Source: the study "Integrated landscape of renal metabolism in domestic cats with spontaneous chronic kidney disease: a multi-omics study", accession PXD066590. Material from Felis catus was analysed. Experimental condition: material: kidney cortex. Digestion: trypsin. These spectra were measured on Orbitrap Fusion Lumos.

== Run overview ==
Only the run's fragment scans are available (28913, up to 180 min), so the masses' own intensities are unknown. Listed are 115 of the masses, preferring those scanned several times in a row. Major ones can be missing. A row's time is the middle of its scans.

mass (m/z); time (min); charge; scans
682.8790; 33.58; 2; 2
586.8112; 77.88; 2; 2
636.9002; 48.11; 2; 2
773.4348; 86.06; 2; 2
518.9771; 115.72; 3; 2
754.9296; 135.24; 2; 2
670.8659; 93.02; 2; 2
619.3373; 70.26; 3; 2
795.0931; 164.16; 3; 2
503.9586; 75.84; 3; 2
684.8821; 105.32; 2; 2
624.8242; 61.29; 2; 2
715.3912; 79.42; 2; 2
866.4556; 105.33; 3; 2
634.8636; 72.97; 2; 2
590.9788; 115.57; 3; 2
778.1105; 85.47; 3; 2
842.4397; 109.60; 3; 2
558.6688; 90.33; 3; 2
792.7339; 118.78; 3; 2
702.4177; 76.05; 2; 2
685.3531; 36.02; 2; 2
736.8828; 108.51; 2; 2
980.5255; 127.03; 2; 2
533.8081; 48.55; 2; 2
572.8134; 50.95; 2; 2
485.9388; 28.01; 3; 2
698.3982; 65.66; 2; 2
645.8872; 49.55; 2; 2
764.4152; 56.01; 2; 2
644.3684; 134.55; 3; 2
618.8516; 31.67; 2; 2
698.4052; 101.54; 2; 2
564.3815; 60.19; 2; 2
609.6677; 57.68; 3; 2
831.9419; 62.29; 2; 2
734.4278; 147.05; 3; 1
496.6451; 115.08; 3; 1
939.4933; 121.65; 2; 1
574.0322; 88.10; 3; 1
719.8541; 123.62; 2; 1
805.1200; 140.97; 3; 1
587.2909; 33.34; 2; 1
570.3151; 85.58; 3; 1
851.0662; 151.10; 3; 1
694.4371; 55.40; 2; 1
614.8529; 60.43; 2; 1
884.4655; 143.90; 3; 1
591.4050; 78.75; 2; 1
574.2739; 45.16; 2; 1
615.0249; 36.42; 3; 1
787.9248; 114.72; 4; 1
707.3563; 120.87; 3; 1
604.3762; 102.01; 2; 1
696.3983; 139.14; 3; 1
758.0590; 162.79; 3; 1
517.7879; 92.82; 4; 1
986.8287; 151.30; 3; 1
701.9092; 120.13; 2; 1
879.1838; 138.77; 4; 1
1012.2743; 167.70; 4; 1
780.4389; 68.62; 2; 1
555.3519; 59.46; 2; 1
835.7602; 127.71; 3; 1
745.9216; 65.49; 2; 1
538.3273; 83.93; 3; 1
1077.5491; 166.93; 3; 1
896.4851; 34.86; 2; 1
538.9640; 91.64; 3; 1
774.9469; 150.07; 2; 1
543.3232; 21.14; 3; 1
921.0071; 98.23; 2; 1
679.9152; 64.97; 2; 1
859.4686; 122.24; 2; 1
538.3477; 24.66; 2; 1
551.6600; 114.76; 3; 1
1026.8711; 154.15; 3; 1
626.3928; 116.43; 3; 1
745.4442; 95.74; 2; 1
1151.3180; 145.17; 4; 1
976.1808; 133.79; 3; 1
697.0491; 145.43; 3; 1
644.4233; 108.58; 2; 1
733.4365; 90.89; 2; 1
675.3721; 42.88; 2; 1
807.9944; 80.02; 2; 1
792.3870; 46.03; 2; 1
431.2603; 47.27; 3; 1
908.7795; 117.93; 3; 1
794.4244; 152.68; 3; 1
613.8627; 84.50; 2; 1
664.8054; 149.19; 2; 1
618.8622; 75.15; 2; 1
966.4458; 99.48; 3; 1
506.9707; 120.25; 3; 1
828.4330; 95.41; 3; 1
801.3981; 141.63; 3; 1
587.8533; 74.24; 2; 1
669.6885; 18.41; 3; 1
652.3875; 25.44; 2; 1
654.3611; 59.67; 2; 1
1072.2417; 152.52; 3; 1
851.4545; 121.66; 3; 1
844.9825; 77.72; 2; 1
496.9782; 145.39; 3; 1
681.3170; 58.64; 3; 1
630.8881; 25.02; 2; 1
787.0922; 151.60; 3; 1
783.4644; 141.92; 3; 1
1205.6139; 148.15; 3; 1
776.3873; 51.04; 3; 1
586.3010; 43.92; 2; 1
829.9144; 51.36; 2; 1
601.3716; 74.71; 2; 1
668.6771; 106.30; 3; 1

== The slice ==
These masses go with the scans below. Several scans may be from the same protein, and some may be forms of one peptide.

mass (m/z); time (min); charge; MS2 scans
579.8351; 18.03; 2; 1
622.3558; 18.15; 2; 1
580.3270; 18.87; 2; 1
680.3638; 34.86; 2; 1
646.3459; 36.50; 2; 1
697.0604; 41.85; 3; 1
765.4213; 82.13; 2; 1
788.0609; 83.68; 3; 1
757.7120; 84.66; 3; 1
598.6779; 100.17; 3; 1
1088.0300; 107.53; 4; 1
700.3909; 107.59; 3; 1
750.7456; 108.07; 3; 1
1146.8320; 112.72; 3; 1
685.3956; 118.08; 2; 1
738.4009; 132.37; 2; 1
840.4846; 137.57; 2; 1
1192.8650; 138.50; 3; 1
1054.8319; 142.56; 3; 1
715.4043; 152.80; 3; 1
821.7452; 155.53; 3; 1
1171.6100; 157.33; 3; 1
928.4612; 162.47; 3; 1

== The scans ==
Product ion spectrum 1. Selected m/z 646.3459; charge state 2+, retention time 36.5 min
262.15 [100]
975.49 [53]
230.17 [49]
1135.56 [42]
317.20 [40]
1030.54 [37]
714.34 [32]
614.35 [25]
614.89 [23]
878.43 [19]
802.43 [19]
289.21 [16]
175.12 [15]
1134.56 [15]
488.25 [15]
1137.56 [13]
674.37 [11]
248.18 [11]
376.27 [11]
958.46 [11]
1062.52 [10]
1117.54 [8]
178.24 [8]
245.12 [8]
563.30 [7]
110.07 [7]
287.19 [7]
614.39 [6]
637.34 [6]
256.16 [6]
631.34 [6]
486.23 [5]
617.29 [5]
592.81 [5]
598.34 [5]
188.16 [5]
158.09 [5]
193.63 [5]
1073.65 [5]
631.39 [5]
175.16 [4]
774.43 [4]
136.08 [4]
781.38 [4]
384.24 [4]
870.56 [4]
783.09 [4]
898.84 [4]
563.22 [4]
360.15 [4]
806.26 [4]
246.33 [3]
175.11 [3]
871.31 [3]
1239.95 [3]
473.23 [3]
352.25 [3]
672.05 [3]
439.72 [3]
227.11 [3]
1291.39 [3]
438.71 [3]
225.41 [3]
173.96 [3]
Annotation: {"y2+": 262.15, "y8+": 975.49, "tag ion": 230.17, "b1+": 317.20, "b7+": 1030.54, "PPYQLD internal": 714.34, "y7+": 878.43, "b5+": 802.43, "a1+": 289.21, "y1+": 175.12, "y8++": 488.25, "b4+": 674.37, "y8-NH3+": 958.46, "y2-NH3+": 245.12, "precursor-H2O++": 637.34, "PPYQ internal": 486.23, "PYQLD internal": 617.29, "y1-NH3+": 158.09, "a5+": 774.43, "imm(Y)": 136.08, "y6+": 781.38, "y3-NH3+": 360.15, "y4-NH3+": 473.23, "y7++": 439.72}
Best candidate: (tmt)-SPPYQLDSR (confidence 99%)
Source protein: Ig-like domain-containing protein (BCAM, A0ABI7Y6U1)

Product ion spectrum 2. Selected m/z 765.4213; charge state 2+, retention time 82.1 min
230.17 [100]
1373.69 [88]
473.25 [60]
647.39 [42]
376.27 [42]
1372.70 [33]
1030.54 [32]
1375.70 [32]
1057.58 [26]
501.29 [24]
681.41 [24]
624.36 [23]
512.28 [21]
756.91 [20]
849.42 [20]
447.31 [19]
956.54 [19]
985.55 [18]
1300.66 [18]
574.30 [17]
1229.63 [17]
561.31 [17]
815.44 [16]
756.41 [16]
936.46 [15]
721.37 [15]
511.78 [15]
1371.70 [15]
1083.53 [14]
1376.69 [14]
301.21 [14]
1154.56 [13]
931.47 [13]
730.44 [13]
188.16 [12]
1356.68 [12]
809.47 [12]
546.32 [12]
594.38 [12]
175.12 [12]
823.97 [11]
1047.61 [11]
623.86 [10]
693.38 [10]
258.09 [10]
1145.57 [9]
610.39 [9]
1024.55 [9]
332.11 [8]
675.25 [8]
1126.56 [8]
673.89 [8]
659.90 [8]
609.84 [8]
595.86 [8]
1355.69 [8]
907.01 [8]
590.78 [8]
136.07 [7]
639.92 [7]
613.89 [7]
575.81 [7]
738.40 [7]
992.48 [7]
Annotation: {"tag ion": 230.17, "b3+": 473.25, "y1+": 376.27, "y7+": 1057.58, "y4+": 681.41, "precursor-NH3++": 756.91, "b6+": 849.42, "y2+": 447.31, "y6+": 956.54, "b4+": 574.30, "y9+": 1229.63, "precursor-H2O++": 756.41, "b7+": 936.46, "b5+": 721.37, "b8+": 1083.53, "b1+": 301.21, "b9+": 1154.56, "y5+": 809.47, "y3+": 594.38, "a5+": 693.38}
Best candidate: (tmt)-AGDTFQSFAK(tmt) (confidence 99%)
Source protein: Deoxyribonuclease-2-alpha (DNASE2, A0ABI8ARS7)
Looks chimeric with: (tmt)-GVDVSQVAWQGR (2+), giving y1+ 175.12, b3+ 501.29, b6+ 815.44, y8+ 931.47, b8+ 985.55, y9+ 1030.54, y10+ 1145.57

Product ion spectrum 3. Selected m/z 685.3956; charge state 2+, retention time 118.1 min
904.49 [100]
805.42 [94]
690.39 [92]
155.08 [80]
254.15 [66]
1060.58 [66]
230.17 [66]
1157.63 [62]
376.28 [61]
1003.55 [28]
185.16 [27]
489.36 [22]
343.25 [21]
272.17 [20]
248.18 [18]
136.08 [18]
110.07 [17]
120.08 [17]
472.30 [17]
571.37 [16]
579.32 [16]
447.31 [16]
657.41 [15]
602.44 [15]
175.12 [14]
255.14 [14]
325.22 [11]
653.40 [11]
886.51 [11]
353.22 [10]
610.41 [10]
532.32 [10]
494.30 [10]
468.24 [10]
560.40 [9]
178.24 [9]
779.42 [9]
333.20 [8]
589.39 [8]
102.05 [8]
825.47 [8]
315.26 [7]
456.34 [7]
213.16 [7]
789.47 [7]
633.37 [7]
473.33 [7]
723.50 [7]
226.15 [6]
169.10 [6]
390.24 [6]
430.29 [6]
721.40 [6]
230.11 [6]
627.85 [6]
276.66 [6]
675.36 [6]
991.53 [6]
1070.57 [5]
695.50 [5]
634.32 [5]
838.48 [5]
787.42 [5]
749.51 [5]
Annotation: {"y8+": 904.49, "y7+": 805.42, "y6+": 690.39, "PG internal": 155.08, "VPG internal": 254.15, "y10+": 1060.58, "y11+": 1157.63, "y9+": 1003.55, "a2+": 185.16, "y2+": 272.17, "imm(F)": 120.08, "y11++": 579.32, "y1+": 175.12, "y2-NH3+": 255.14, "VPGV internal": 353.22, "y4+": 532.32, "PGVVD internal": 468.24, "b2+": 213.16, "y5+": 633.37}
Best candidate: IVPGVVDGTFLPR (confidence 99%)
Source protein: Carboxylic ester hydrolase (CES2, A0ABI7W7D5)

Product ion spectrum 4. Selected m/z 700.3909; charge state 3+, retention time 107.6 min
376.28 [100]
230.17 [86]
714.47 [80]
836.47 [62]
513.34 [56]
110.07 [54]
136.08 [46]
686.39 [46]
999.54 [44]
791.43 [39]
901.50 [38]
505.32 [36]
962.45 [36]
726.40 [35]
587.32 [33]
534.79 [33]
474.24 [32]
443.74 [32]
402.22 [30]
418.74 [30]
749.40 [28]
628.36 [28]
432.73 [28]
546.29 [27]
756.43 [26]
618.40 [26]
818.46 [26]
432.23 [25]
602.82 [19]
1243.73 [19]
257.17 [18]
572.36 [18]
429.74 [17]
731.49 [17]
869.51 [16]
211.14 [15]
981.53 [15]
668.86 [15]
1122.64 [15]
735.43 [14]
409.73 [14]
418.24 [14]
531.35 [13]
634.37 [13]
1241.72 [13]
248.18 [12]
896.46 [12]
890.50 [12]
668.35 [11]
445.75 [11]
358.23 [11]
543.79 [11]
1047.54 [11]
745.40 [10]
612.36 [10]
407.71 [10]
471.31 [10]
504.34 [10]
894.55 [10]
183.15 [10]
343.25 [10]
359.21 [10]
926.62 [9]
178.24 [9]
Annotation: {"y1+": 376.28, "tag ion": 230.17, "b5+": 836.47, "y2+": 513.34, "imm(H)": 110.07, "imm(Y)": 136.08, "b6+": 999.54, "y4+": 791.43, "y3+": 628.36, "b5-H2O+": 818.46, "y2++": 257.17, "b3+": 572.36, "b6-H2O+": 981.53, "b4+": 735.43, "y5+": 890.50, "y5++": 445.75, "b1+": 358.23, "b2+": 471.31}
Best candidate: (tmt)-QLTYTYPLVYDHK(tmt) (confidence 99%)
Source protein: Deoxyribonuclease-2-alpha (DNASE2, A0ABI8ARS7)
Looks chimeric with: (tmt)-GDPIGGHINNYLLEK(tmt) (3+), giving b2+ 402.22, y2+ 505.32, b4+ 612.36, y3+ 618.40, b6+ 726.40, y4+ 731.49, y5+ 894.55, y7+ 1122.64

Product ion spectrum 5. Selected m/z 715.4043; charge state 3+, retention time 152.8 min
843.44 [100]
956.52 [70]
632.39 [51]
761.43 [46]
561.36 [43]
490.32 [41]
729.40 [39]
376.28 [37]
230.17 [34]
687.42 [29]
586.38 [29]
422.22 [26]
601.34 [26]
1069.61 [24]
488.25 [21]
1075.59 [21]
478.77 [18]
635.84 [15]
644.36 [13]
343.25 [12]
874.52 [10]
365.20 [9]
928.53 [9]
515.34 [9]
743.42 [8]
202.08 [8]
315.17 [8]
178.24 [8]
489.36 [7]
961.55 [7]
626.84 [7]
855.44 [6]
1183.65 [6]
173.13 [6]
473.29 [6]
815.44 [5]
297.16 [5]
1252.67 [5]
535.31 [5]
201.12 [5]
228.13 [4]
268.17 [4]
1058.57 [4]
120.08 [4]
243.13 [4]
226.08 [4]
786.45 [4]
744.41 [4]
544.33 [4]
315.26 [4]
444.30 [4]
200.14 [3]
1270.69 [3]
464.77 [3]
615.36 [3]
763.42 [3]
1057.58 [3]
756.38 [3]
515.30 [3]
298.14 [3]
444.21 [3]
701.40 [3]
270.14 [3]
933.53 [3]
Annotation: {"b5+": 843.44, "b6+": 956.52, "y4+": 632.39, "y5+": 761.43, "y3+": 561.36, "y2+": 490.32, "b4+": 729.40, "y1+": 376.28, "tag ion": 230.17, "b3+": 601.34, "b7+": 1069.61, "b2+": 488.25, "y8+": 1075.59, "y6+": 874.52, "a6+": 928.53, "y5-H2O+": 743.42, "NS internal": 202.08, "INS internal": 315.17, "y7+": 961.55, "b8+": 1183.65, "SL-CO internal": 173.13, "y2-NH3+": 473.29, "a5+": 815.44, "INS-H2O internal": 297.16, "b9-H2O+": 1252.67, "SL internal": 201.12, "NL internal": 228.13, "y8-NH3+": 1058.57, "EL internal": 243.13, "y5-NH3+": 744.41, "y3-NH3+": 544.33, "NL-CO internal": 200.14, "b9+": 1270.69, "y4-NH3+": 615.36, "y8-H2O+": 1057.58, "NSLE internal": 444.21, "a4+": 701.40}
Best candidate: (tmt)-EELQNLINSLEAANK(tmt) (confidence 99%)
Source protein: COMM domain containing 8 (COMMD8, A0ABI7Y6N5)

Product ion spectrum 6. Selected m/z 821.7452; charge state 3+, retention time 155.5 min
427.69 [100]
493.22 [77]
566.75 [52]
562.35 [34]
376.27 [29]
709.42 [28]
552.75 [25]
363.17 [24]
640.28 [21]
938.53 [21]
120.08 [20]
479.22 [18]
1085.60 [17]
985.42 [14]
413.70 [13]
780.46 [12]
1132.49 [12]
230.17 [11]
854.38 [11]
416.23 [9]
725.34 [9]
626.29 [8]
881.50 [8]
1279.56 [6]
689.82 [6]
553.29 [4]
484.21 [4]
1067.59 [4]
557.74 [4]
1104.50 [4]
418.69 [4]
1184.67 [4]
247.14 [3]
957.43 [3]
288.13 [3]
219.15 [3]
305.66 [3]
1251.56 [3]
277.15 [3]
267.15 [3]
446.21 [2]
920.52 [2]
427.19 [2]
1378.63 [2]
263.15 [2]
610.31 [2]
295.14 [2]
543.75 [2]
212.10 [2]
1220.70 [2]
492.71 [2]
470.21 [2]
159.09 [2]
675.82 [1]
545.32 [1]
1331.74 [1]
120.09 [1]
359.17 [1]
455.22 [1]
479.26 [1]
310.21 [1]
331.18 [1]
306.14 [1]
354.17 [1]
Annotation: {"b6++": 427.69, "b7++": 493.22, "b8++": 566.75, "y2+": 562.35, "y1+": 376.27, "y3+": 709.42, "b5++": 363.17, "b9++": 640.28, "y6+": 938.53, "imm(F)": 120.08, "y7+": 1085.60, "b7+": 985.42, "y4+": 780.46, "b8+": 1132.49, "tag ion": 230.17, "b6+": 854.38, "b2+": 416.23, "b5+": 725.34, "y5+": 881.50, "b9+": 1279.56, "b10++": 689.82, "b3+": 553.29, "b7-H2O++": 484.21, "y7-H2O+": 1067.59, "b8-H2O++": 557.74, "a8+": 1104.50, "b6-H2O++": 418.69, "y8+": 1184.67, "FV internal": 247.14, "a7+": 957.43, "FGT-H2O internal": 288.13, "FV-CO internal": 219.15, "b4++": 305.66, "a9+": 1251.56, "b3++": 277.15, "FF-CO internal": 267.15, "y6-H2O+": 920.52, "b10+": 1378.63, "b4+": 610.31, "FF internal": 295.14, "imm(W)": 159.09, "y2-NH3+": 545.32, "y9+": 1331.74, "FGT internal": 306.14, "b5-H2O++": 354.17}
Best candidate: (tmt)-ADHGDEMFFVFGTAFWK(tmt) (confidence 99%)
Source protein: Carboxylic ester hydrolase (CES2, A0ABI7W7D5)

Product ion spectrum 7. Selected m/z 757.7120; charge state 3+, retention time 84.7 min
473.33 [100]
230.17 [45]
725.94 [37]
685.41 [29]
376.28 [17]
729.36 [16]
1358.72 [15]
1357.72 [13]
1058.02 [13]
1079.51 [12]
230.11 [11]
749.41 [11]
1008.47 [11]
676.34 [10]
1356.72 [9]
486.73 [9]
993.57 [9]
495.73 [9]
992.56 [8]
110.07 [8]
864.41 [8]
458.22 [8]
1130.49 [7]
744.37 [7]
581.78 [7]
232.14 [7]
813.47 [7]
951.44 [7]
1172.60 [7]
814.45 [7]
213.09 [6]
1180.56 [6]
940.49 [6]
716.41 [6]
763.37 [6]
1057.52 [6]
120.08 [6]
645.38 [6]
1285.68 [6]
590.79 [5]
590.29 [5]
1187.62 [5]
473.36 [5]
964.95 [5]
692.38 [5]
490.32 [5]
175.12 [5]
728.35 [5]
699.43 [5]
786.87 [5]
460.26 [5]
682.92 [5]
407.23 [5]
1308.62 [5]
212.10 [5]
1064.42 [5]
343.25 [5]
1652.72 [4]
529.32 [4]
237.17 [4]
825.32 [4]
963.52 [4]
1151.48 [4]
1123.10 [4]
Annotation: {"y2+": 473.33, "tag ion": 230.17, "y4+": 685.41, "y1+": 376.28, "b9+": 1079.51, "GAT internal": 230.11, "b8+": 1008.47, "b4+": 676.34, "b6+": 864.41, "b10+": 1180.56, "b5+": 763.37, "imm(F)": 120.08, "b2+": 460.26, "b11+": 1308.62, "GAT-H2O internal": 212.10, "y2++": 237.17, "y6+": 963.52}
Best candidate: (tmt)-TESESTSGATQFMPDPK(tmt) (confidence 99%)
Source protein: MICOS complex subunit (APOOL, A0ABI7VTV2)

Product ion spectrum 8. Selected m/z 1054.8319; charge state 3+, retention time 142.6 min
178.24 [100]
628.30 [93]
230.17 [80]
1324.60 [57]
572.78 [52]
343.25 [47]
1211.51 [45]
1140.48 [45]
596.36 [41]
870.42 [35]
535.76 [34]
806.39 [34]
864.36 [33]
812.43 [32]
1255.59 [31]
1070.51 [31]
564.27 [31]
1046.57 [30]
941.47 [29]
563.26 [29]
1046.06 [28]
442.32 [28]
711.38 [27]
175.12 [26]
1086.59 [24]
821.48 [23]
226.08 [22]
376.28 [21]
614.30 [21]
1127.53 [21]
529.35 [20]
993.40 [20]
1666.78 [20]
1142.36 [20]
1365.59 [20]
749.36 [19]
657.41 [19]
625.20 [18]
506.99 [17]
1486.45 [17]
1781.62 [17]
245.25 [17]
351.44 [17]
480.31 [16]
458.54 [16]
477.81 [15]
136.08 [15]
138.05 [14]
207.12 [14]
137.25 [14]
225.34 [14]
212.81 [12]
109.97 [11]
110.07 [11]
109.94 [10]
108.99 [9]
Annotation: {"b9++": 628.30, "tag ion": 230.17, "y10+": 1324.60, "b1+": 343.25, "y9+": 1211.51, "y8+": 1140.48, "b13++": 870.42, "b7++": 535.76, "b12++": 806.39, "y6+": 864.36, "b5+": 812.43, "b9+": 1255.59, "b7+": 1070.51, "b8++": 564.27, "b6+": 941.47, "y4+": 563.26, "b4+": 711.38, "y1+": 175.12, "b8+": 1127.53, "y7+": 993.40, "b11++": 749.36, "b2+": 480.31, "imm(H)": 110.07}
Best candidate: (tmt)-LHAC(cam)TEEGQLENQVIAFEWDEMQR (confidence 99%)
Source protein: Sorting nexin 27 (SNX27, A0ABI7ZBL3)

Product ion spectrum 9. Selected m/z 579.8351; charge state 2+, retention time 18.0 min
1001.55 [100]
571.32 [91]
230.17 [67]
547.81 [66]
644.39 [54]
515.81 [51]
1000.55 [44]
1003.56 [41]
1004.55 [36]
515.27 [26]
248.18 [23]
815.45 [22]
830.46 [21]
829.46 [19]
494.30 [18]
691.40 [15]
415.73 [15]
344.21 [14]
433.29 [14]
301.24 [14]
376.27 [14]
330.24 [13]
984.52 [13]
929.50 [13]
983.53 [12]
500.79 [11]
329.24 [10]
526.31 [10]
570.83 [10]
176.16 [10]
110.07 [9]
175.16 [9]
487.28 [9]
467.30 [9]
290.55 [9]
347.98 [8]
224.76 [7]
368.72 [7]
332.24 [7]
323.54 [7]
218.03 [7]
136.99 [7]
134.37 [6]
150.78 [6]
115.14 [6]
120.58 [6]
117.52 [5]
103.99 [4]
Annotation: {"precursor-NH3++": 571.32, "tag ion": 230.17, "y4+": 644.39, "b3+": 515.27, "y6+": 815.45, "b1+": 344.21, "y2+": 433.29, "y1+": 376.27, "precursor-H2O++": 570.83, "a3+": 487.28}
Best candidate: (tmt)-NGNPNGK(tmt) (confidence 95%)
Source protein: Carboxylic ester hydrolase (CES2, A0ABI7W7D5)

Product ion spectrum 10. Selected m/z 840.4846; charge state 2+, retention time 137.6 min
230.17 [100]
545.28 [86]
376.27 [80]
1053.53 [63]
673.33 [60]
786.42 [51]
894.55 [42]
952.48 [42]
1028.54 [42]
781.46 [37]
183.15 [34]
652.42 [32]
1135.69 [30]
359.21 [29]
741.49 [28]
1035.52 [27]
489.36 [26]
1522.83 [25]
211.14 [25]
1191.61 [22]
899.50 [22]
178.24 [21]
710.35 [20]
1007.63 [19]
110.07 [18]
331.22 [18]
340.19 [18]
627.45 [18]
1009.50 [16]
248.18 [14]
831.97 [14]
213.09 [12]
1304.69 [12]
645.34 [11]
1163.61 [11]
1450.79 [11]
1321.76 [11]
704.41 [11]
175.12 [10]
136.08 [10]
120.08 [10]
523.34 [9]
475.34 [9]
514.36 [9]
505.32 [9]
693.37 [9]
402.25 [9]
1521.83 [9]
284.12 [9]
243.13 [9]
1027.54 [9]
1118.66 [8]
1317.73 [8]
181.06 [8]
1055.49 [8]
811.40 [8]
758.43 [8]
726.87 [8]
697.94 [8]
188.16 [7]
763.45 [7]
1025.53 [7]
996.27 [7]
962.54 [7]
Annotation: {"tag ion": 230.17, "b3+": 545.28, "y1+": 376.27, "b4+": 673.33, "b5+": 786.42, "y5+": 894.55, "b7+": 1028.54, "y4+": 781.46, "y3+": 652.42, "y7+": 1135.69, "b1+": 359.21, "y2+": 489.36, "b8+": 1191.61, "b6+": 899.50, "y6+": 1007.63, "a1+": 331.22, "precursor-NH3++": 831.97, "b9+": 1304.69, "a4+": 645.34, "a8+": 1163.61, "y9+": 1321.76, "imm(Y)": 136.08, "a2+": 402.25, "IE internal": 243.13, "y7-NH3+": 1118.66, "a5+": 758.43, "y4-H2O+": 763.45}
Best candidate: (tmt)-EADQIIEYLK(tmt) (confidence 99%)
Source protein: tRNA-binding domain-containing protein (AIMP1, A0ABI7ZJ97)

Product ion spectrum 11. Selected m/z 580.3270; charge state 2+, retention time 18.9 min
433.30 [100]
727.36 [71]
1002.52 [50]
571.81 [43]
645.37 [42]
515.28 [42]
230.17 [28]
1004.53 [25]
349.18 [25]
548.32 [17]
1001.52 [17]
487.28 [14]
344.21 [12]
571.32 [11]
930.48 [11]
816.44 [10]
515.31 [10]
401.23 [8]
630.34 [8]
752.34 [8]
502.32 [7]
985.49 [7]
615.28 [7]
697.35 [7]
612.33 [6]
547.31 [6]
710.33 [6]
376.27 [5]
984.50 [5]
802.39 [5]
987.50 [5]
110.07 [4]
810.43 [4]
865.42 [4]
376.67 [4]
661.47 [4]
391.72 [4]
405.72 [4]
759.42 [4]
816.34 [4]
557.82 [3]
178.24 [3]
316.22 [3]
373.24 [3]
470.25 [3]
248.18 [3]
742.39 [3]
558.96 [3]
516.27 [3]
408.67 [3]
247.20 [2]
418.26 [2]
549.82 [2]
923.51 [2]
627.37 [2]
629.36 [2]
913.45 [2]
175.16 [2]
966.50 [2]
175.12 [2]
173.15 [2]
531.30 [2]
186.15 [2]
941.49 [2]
Compared with scan 9, the neutral mass is about 0.98 Da heavier. Recurring here: scan 9's b1+, b3+, y1+ and y2+. Moved by the same mass: that scan's y4+ to 645.37, y6+ to 816.44.
Annotation: {"y2+": 433.30, "b5+": 727.36, "precursor-NH3++": 571.81, "y4+": 645.37, "b3+": 515.28, "tag ion": 230.17, "y3+": 548.32, "a3+": 487.28, "b1+": 344.21, "precursor-H2O++": 571.32, "y6+": 816.44, "b2+": 401.23, "b4+": 612.33, "b5-NH3+": 710.33, "y1+": 376.27, "y5+": 759.42, "a1+": 316.22, "a2+": 373.24, "y5-NH3+": 742.39, "y4-H2O+": 627.37, "y3-NH3+": 531.30}
Best candidate: (tmt)-NGNPN(deam)GK(tmt) (confidence 99%)
Source protein: Carboxylic ester hydrolase (CES2, A0ABI7W7D5)

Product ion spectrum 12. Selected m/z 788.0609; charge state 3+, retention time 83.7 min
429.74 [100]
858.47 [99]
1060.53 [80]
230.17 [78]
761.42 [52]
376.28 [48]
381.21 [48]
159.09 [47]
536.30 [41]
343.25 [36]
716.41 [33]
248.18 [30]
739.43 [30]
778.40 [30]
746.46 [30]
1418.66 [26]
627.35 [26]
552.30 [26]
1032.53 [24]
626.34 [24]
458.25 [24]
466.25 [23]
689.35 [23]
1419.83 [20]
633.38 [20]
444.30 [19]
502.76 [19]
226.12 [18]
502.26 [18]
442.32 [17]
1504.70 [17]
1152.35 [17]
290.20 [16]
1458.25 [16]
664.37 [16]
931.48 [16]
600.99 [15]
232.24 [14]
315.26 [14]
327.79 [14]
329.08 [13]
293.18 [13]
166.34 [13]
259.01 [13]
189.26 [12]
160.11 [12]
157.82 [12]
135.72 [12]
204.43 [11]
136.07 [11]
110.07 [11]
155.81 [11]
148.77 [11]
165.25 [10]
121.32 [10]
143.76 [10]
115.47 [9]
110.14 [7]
Annotation: {"y5++": 429.74, "y5+": 858.47, "b8+": 1060.53, "tag ion": 230.17, "y4+": 761.42, "y1+": 376.28, "y4++": 381.21, "imm(W)": 159.09, "y2+": 536.30, "b1+": 343.25, "a8+": 1032.53, "PQ internal": 226.12, "b2+": 442.32, "b12+": 1504.70, "y3+": 664.37, "b7+": 931.48, "a1+": 315.26}
Best candidate: (tmt)-LVC(cam)TGNGEWSGNPPQC(cam)K(tmt) (confidence 99%)
Source protein: Membrane cofactor protein (LOC102899273, A0ABI7W837)

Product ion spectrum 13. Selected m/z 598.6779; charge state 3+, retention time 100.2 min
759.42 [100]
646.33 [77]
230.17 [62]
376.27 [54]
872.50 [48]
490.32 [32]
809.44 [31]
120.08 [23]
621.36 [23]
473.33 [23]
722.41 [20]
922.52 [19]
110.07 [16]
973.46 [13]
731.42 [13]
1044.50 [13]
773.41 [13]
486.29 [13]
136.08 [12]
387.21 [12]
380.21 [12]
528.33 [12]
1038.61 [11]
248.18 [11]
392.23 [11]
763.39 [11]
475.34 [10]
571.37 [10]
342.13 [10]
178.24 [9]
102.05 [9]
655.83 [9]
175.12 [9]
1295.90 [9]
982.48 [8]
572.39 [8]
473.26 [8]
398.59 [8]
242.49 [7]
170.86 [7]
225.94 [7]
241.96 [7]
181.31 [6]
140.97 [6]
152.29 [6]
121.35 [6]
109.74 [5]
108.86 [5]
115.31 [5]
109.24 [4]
Annotation: {"b5+": 759.42, "b4+": 646.33, "tag ion": 230.17, "y1+": 376.27, "b6+": 872.50, "y2+": 490.32, "y5+": 809.44, "y3+": 621.36, "y4+": 722.41, "y6+": 922.52, "a5+": 731.42}
Best candidate: (tmt)-QSSNILISTMNK(tmt) (confidence 99%)
Source protein: Dynactin subunit 1 (DCTN1, A0ABI7YC85)

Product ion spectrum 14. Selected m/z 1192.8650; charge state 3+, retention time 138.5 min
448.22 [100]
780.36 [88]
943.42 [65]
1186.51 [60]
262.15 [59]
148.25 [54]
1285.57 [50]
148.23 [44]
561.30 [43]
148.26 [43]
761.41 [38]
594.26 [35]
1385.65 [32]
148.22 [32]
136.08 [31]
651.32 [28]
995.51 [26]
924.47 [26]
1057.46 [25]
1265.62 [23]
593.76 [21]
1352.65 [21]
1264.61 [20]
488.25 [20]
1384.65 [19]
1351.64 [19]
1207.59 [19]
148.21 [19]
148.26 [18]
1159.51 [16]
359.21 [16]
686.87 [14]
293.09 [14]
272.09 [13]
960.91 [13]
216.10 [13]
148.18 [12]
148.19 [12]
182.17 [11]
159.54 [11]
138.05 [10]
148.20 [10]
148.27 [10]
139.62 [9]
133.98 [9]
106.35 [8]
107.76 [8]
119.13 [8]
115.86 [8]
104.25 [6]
Annotation: {"y4+": 448.22, "b4+": 780.36, "b5+": 943.42, "b7+": 1186.51, "y2+": 262.15, "b8+": 1285.57, "y5+": 561.30, "y7+": 761.41, "imm(Y)": 136.08, "b3+": 651.32, "y9+": 995.51, "y8+": 924.47, "b6+": 1057.46, "y12+ iso1": 1265.62, "y13+ iso1": 1352.65, "y12+": 1264.61, "b2+": 488.25, "b9+": 1384.65, "y13+": 1351.64, "y11+": 1207.59, "b1+": 359.21, "y4-NH3++": 216.10}
Best candidate: (tmt)-EEYEYNEVVTYSC(cam)DQSSGPDAYSLIGESR (confidence 99%)
Source protein: Membrane cofactor protein (LOC102899273, A0ABI7W837)

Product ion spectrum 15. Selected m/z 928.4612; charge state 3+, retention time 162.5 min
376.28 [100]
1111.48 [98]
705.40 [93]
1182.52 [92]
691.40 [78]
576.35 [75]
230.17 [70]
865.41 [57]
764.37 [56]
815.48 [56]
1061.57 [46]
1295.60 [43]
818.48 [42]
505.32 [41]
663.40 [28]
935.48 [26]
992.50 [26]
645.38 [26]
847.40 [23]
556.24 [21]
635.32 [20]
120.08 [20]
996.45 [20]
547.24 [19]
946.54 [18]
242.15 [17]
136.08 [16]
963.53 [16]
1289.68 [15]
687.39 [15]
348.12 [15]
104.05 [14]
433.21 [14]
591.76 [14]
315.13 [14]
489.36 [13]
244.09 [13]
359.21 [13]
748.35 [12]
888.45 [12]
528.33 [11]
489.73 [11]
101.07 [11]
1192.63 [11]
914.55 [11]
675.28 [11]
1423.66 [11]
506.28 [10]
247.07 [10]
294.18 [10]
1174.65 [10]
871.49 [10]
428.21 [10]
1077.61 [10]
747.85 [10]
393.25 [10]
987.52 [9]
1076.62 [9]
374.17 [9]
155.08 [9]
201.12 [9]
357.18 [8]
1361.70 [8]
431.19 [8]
Annotation: {"y1+": 376.28, "b7+": 1111.48, "y4+": 705.40, "b8+": 1182.52, "y3+": 576.35, "tag ion": 230.17, "b5+": 865.41, "b4+": 764.37, "y7+": 1061.57, "b9+": 1295.60, "y5+": 818.48, "y2+": 505.32, "b5-H2O+": 847.40, "b3+": 635.32, "imm(F)": 120.08, "b6+": 996.45, "y6+": 946.54, "LQ internal": 242.15, "y9+": 1289.68, "y4-H2O+": 687.39, "TMD internal": 348.12, "imm(M)": 104.05, "QAD internal": 315.13, "DQ internal": 244.09, "b1+": 359.21, "imm(Q)": 101.07, "b10+": 1423.66, "b2+": 506.28, "MD internal": 247.07, "y8+": 1174.65, "DALQ internal": 428.21, "IDQ internal": 357.18, "MDAL internal": 431.19}
Best candidate: (tmt)-EFEETMDALQADIDQLEAEK(tmt) (confidence 99%)
Source protein: Dynactin subunit 1 (DCTN1, A0ABI7YC85)

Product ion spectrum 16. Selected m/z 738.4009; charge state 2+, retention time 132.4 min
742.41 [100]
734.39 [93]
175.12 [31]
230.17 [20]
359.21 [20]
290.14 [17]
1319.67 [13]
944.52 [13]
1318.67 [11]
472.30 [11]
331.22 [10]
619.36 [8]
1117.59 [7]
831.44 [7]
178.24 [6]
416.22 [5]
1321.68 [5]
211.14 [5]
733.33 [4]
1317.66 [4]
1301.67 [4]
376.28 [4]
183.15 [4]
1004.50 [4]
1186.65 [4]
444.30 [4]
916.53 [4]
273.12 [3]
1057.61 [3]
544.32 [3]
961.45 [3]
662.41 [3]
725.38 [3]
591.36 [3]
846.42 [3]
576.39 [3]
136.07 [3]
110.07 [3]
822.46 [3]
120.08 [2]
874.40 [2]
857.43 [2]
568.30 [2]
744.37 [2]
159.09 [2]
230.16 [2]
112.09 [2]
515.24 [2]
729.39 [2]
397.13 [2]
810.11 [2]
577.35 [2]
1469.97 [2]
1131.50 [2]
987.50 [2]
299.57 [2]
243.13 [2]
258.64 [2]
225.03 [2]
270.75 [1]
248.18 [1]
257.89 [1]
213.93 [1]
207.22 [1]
Annotation: {"y6+": 742.41, "b4+": 734.39, "y1+": 175.12, "tag ion": 230.17, "b1+": 359.21, "y2+": 290.14, "b6+": 944.52, "b2+": 472.30, "a1+": 331.22, "b3+": 619.36, "y9+": 1117.59, "b5+": 831.44, "PI internal": 211.14, "b9+": 1301.67, "PI-CO internal": 183.15, "y8+": 1004.50, "b8+": 1186.65, "a2+": 444.30, "a6+": 916.53, "y2-NH3+": 273.12, "b7+": 1057.61, "y6-NH3+": 725.38, "a3+": 591.36, "imm(F)": 120.08, "y7+": 857.43, "PIIED internal": 568.30, "imm(R-NH3)": 112.09, "y4-NH3+": 515.24, "precursor-H2O++": 729.39, "IE internal": 243.13}
Best candidate: (tmt)-ELFDPIIEDR (confidence 99%)
Source protein: Creatine kinase B-type (CKB, A0ABI7XBY7)

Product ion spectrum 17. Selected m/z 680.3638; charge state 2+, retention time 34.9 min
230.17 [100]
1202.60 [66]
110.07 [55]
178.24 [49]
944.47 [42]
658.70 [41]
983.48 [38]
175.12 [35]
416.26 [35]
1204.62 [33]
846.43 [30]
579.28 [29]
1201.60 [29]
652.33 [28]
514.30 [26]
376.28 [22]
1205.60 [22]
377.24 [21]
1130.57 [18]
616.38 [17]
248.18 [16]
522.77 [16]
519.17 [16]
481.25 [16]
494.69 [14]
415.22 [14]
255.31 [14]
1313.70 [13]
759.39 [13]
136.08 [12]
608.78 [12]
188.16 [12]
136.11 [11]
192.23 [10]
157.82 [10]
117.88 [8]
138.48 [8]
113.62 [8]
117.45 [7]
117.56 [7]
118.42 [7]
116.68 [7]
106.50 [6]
Annotation: {"tag ion": 230.17, "imm(H)": 110.07, "b6+": 944.47, "y8+": 983.48, "y1+": 175.12, "y3+": 416.26, "y7+": 846.43, "b2+": 514.30, "b1+": 377.24, "b5++": 415.22, "y6+": 759.39}
Best candidate: (tmt)-FHSVEDQLR (confidence 99%)
Source protein: OCIA domain-containing protein 1 (OCIAD2, A0ABI7W2M6)

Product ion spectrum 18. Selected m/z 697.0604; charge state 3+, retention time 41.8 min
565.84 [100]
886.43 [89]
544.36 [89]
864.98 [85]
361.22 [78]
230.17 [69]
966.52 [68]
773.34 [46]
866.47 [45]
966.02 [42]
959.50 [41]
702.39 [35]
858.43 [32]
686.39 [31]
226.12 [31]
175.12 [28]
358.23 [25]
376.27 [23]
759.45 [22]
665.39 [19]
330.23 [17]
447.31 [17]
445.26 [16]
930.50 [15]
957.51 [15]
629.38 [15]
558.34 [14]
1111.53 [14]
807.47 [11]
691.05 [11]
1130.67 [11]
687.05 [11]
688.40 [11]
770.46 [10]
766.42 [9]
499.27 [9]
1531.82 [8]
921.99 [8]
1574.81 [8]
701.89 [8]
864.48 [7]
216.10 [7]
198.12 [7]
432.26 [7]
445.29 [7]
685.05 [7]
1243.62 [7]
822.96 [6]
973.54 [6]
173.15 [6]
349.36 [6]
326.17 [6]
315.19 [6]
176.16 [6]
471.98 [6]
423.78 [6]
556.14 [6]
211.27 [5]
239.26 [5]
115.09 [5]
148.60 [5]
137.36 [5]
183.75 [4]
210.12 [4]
Annotation: {"y8++": 565.84, "b13++": 864.98, "y3+": 361.22, "tag ion": 230.17, "y15++": 866.47, "b8+": 959.50, "b10++": 702.39, "y6+": 686.39, "y1+": 175.12, "b1+": 358.23, "a1+": 330.23, "b2+": 445.26, "b4+": 629.38, "b3+": 558.34, "b12++": 807.47, "precursor-H2O+++": 691.05, "y8+": 1130.67, "y13++": 766.42, "y13+": 1531.82, "AGS internal": 216.10, "SK(tmt) internal": 445.29, "y14++": 822.96, "PID internal": 326.17}
Best candidate: (tmt)-QSIAGSADSK(tmt)PIDVSR (confidence 99%)
Source protein: tRNA-binding domain-containing protein (AIMP1, A0ABI7ZJ97)

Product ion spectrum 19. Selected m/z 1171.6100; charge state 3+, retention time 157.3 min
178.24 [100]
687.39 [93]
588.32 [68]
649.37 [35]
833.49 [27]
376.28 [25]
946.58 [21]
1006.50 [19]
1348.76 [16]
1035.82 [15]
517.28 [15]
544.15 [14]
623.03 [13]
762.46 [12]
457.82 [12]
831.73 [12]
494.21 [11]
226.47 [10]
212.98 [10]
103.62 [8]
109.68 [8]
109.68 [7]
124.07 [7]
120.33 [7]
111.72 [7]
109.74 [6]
Annotation: {"b5+": 687.39, "b4+": 588.32, "y4+": 649.37, "y6+": 833.49, "y1+": 376.28, "y7+": 946.58, "b3+": 517.28, "y5+": 762.46}
Best candidate: (tmt)-SEAAVPPWVDSNDEETIQQQILALSADK(tmt) (confidence 90%)
Source protein: BSD domain-containing protein (SYAP1, A0ABI7W1V5)

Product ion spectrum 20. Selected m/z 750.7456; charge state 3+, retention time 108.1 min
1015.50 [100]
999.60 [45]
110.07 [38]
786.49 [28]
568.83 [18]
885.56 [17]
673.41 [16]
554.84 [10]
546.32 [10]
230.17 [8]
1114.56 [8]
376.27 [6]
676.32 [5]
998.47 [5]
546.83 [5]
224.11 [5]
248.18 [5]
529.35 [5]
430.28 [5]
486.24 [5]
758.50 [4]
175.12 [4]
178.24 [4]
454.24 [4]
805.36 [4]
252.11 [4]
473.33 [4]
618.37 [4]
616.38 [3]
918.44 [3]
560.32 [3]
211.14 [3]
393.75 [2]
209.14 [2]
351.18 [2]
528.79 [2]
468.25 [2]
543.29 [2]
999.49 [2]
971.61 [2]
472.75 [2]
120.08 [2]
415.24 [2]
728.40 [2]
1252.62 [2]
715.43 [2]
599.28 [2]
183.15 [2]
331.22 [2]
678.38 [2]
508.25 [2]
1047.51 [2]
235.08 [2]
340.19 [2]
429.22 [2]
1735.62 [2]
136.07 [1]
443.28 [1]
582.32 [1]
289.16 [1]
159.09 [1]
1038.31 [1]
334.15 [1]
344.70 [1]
Annotation: {"y8+": 1015.50, "b8+": 999.60, "imm(H)": 110.07, "b6+": 786.49, "b9++": 568.83, "b7+": 885.56, "b5+": 673.41, "tag ion": 230.17, "y9+": 1114.56, "y5+": 676.32, "y8-NH3+": 998.47, "NH-CO internal": 224.11, "b3+": 529.35, "b2+": 430.28, "a6+": 758.50, "y1+": 175.12, "y6+": 805.36, "NH internal": 252.11, "b10++": 618.37, "b4+": 616.38, "y7+": 918.44, "b9-NH3++": 560.32, "PL internal": 211.14, "VNH internal": 351.18, "PLEQ internal": 468.25, "PLEQM internal": 599.28, "PL-CO internal": 183.15, "b1+": 331.22, "y8++": 508.25, "PLE internal": 340.19, "y2+": 289.16}
Best candidate: (tmt)-TVVSGLVNHVPLEQMQNR (confidence 99%)
Source protein: tRNA-binding domain-containing protein (AIMP1, A0ABI7ZJ97)

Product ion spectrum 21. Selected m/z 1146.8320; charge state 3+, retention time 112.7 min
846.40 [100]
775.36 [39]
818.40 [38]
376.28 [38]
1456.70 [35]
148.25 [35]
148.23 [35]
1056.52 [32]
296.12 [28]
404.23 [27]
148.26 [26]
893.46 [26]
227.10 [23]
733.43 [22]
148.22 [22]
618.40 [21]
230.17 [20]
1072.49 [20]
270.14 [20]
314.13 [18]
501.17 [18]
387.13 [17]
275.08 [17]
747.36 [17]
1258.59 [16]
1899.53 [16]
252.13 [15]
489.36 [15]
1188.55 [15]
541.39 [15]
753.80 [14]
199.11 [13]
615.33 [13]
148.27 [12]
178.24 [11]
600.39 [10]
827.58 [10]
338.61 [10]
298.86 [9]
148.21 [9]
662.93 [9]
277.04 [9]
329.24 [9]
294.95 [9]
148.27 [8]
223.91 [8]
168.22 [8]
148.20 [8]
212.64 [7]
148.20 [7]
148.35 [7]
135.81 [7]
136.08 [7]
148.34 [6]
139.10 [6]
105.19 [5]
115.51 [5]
Annotation: {"b6+": 846.40, "b5+": 775.36, "a6+": 818.40, "y1+": 376.28, "y10+": 1456.70, "y6+": 1056.52, "PES-H2O internal": 296.12, "b2+": 404.23, "y5+": 893.46, "PE internal": 227.10, "y4+": 733.43, "y3+": 618.40, "tag ion": 230.17, "b8+": 1072.49, "PTA internal": 270.14, "PES internal": 314.13, "PEC(cam)N internal": 501.17, "PEC(cam) internal": 387.13, "NC(cam) internal": 275.08, "a5+": 747.36, "y8+": 1258.59, "PTA-H2O internal": 252.13, "y2+": 489.36, "PT internal": 199.11, "b4+": 615.33, "y3-H2O+": 600.39, "imm(Y)": 136.08}
Best candidate: (tmt)-SSPNC(cam)APEC(cam)NC(cam)PESYPTAMYC(cam)DELK(tmt) (confidence 99%)
Source protein: Lumican (LUM, A0ABI7X670)

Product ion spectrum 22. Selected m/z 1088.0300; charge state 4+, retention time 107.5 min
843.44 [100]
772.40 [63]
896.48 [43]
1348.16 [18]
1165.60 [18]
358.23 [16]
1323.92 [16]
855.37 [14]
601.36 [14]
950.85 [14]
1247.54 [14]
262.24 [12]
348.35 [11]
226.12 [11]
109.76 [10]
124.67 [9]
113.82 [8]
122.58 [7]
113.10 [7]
Annotation: {"b6+": 843.44, "b5+": 772.40, "y14++": 896.48, "b9+": 1165.60, "b1+": 358.23, "PQ internal": 226.12}
Best candidate: (tmt)-QLEGDAPPQNC(cam)SEAVTESVEGEPQQAGDQELLHQAK(tmt) via the M+1 peak (confidence 55%)
Source protein: BSD domain-containing protein (SYAP1, A0ABI7W1V5), if the peptide is right

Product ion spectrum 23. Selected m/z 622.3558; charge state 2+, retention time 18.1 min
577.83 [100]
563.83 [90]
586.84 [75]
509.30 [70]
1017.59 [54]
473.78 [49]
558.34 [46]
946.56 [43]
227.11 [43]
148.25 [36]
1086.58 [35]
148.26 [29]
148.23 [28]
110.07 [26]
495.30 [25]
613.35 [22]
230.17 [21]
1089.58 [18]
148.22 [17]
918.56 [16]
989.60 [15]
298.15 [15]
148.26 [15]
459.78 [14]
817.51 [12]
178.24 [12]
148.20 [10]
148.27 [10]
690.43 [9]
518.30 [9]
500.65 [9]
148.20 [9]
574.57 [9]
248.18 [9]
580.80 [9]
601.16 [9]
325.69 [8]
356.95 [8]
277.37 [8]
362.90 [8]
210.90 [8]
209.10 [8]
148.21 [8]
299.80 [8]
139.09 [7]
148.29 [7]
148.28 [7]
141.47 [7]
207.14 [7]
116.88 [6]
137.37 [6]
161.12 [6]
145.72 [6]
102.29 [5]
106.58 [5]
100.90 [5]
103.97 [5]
Annotation: {"b6++": 577.83, "b5++": 509.30, "b5+": 1017.59, "b4++": 473.78, "b4+": 946.56, "y2+": 227.11, "imm(H)": 110.07, "precursor-H2O++": 613.35, "tag ion": 230.17, "a4+": 918.56, "a5+": 989.60, "y3+": 298.15, "b3+": 817.51, "y2-H2O+": 209.10}
Best candidate: (tmt)-K(tmt)ETEAHA (confidence 90%)
Source protein: Carbonic anhydrase (CA12, A0ABI7ZJ38)

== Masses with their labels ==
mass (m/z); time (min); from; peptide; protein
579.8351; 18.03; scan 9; (tmt)-NGNPNGK(tmt); CES2
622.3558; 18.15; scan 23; (tmt)-K(tmt)ETEAHA; CA12
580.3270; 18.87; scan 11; (tmt)-NGNPN(deam)GK(tmt); CES2
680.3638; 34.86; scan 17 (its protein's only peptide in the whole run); (tmt)-FHSVEDQLR; OCIAD2 (rests on one peptide)
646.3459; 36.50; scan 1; (tmt)-SPPYQLDSR; BCAM
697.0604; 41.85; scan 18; (tmt)-QSIAGSADSK(tmt)PIDVSR; AIMP1
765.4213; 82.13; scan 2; (tmt)-AGDTFQSFAK(tmt); DNASE2
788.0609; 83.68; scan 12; (tmt)-LVC(cam)TGNGEWSGNPPQC(cam)K(tmt); Membrane cofactor protein (A0ABI7W837)
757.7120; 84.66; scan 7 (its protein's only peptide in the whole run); (tmt)-TESESTSGATQFMPDPK(tmt); APOOL (rests on one peptide)
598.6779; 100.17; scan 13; (tmt)-QSSNILISTMNK(tmt); DCTN1
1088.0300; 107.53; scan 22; (tmt)-QLEGDAPPQNC(cam)SEAVTESVEGEPQQAGDQELLHQAK(tmt) via the M+1 peak (uncertain); SYAP1, if the peptide is right
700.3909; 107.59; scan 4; (tmt)-QLTYTYPLVYDHK(tmt); DNASE2
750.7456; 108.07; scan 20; (tmt)-TVVSGLVNHVPLEQMQNR; AIMP1
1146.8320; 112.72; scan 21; (tmt)-SSPNC(cam)APEC(cam)NC(cam)PESYPTAMYC(cam)DELK(tmt); LUM
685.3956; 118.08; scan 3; IVPGVVDGTFLPR; CES2
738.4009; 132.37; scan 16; (tmt)-ELFDPIIEDR; CKB
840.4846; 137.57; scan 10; (tmt)-EADQIIEYLK(tmt); AIMP1
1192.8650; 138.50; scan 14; (tmt)-EEYEYNEVVTYSC(cam)DQSSGPDAYSLIGESR; Membrane cofactor protein (A0ABI7W837)
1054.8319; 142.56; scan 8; (tmt)-LHAC(cam)TEEGQLENQVIAFEWDEMQR; SNX27
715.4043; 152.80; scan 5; (tmt)-EELQNLINSLEAANK(tmt); COMMD8
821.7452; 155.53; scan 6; (tmt)-ADHGDEMFFVFGTAFWK(tmt); CES2
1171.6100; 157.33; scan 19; (tmt)-SEAAVPPWVDSNDEETIQQQILALSADK(tmt); SYAP1
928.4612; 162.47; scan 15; (tmt)-EFEETMDALQADIDQLEAEK(tmt); DCTN1

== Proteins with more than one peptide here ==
- Scans 2 and 4: 2 peptides of Deoxyribonuclease-2-alpha (DNASE2, A0ABI8ARS7). These scans cover residues 217-229 and 265-274 of its 416 residues.
- Scans 3, 6, 9 and 11: 3 peptides of Carboxylic ester hydrolase (CES2, A0ABI7W7D5). These scans cover residues 328-340, 472-488 and 514-520 of its 611 residues.
- Scans 10, 18 and 20: 3 peptides of tRNA-binding domain-containing protein (AIMP1, A0ABI7ZJ97). These scans cover residues 26-35, 145-160 and 194-211 of its 318 residues.
- Scans 12 and 14: 2 peptides of Membrane cofactor protein (LOC102899273, A0ABI7W837). These scans cover residues 187-232 of its 401 residues.
- Scans 13 and 15: 2 peptides of Dynactin subunit 1 (DCTN1, A0ABI7YC85). These scans cover residues 891-902 and 1011-1030 of its 1279 residues.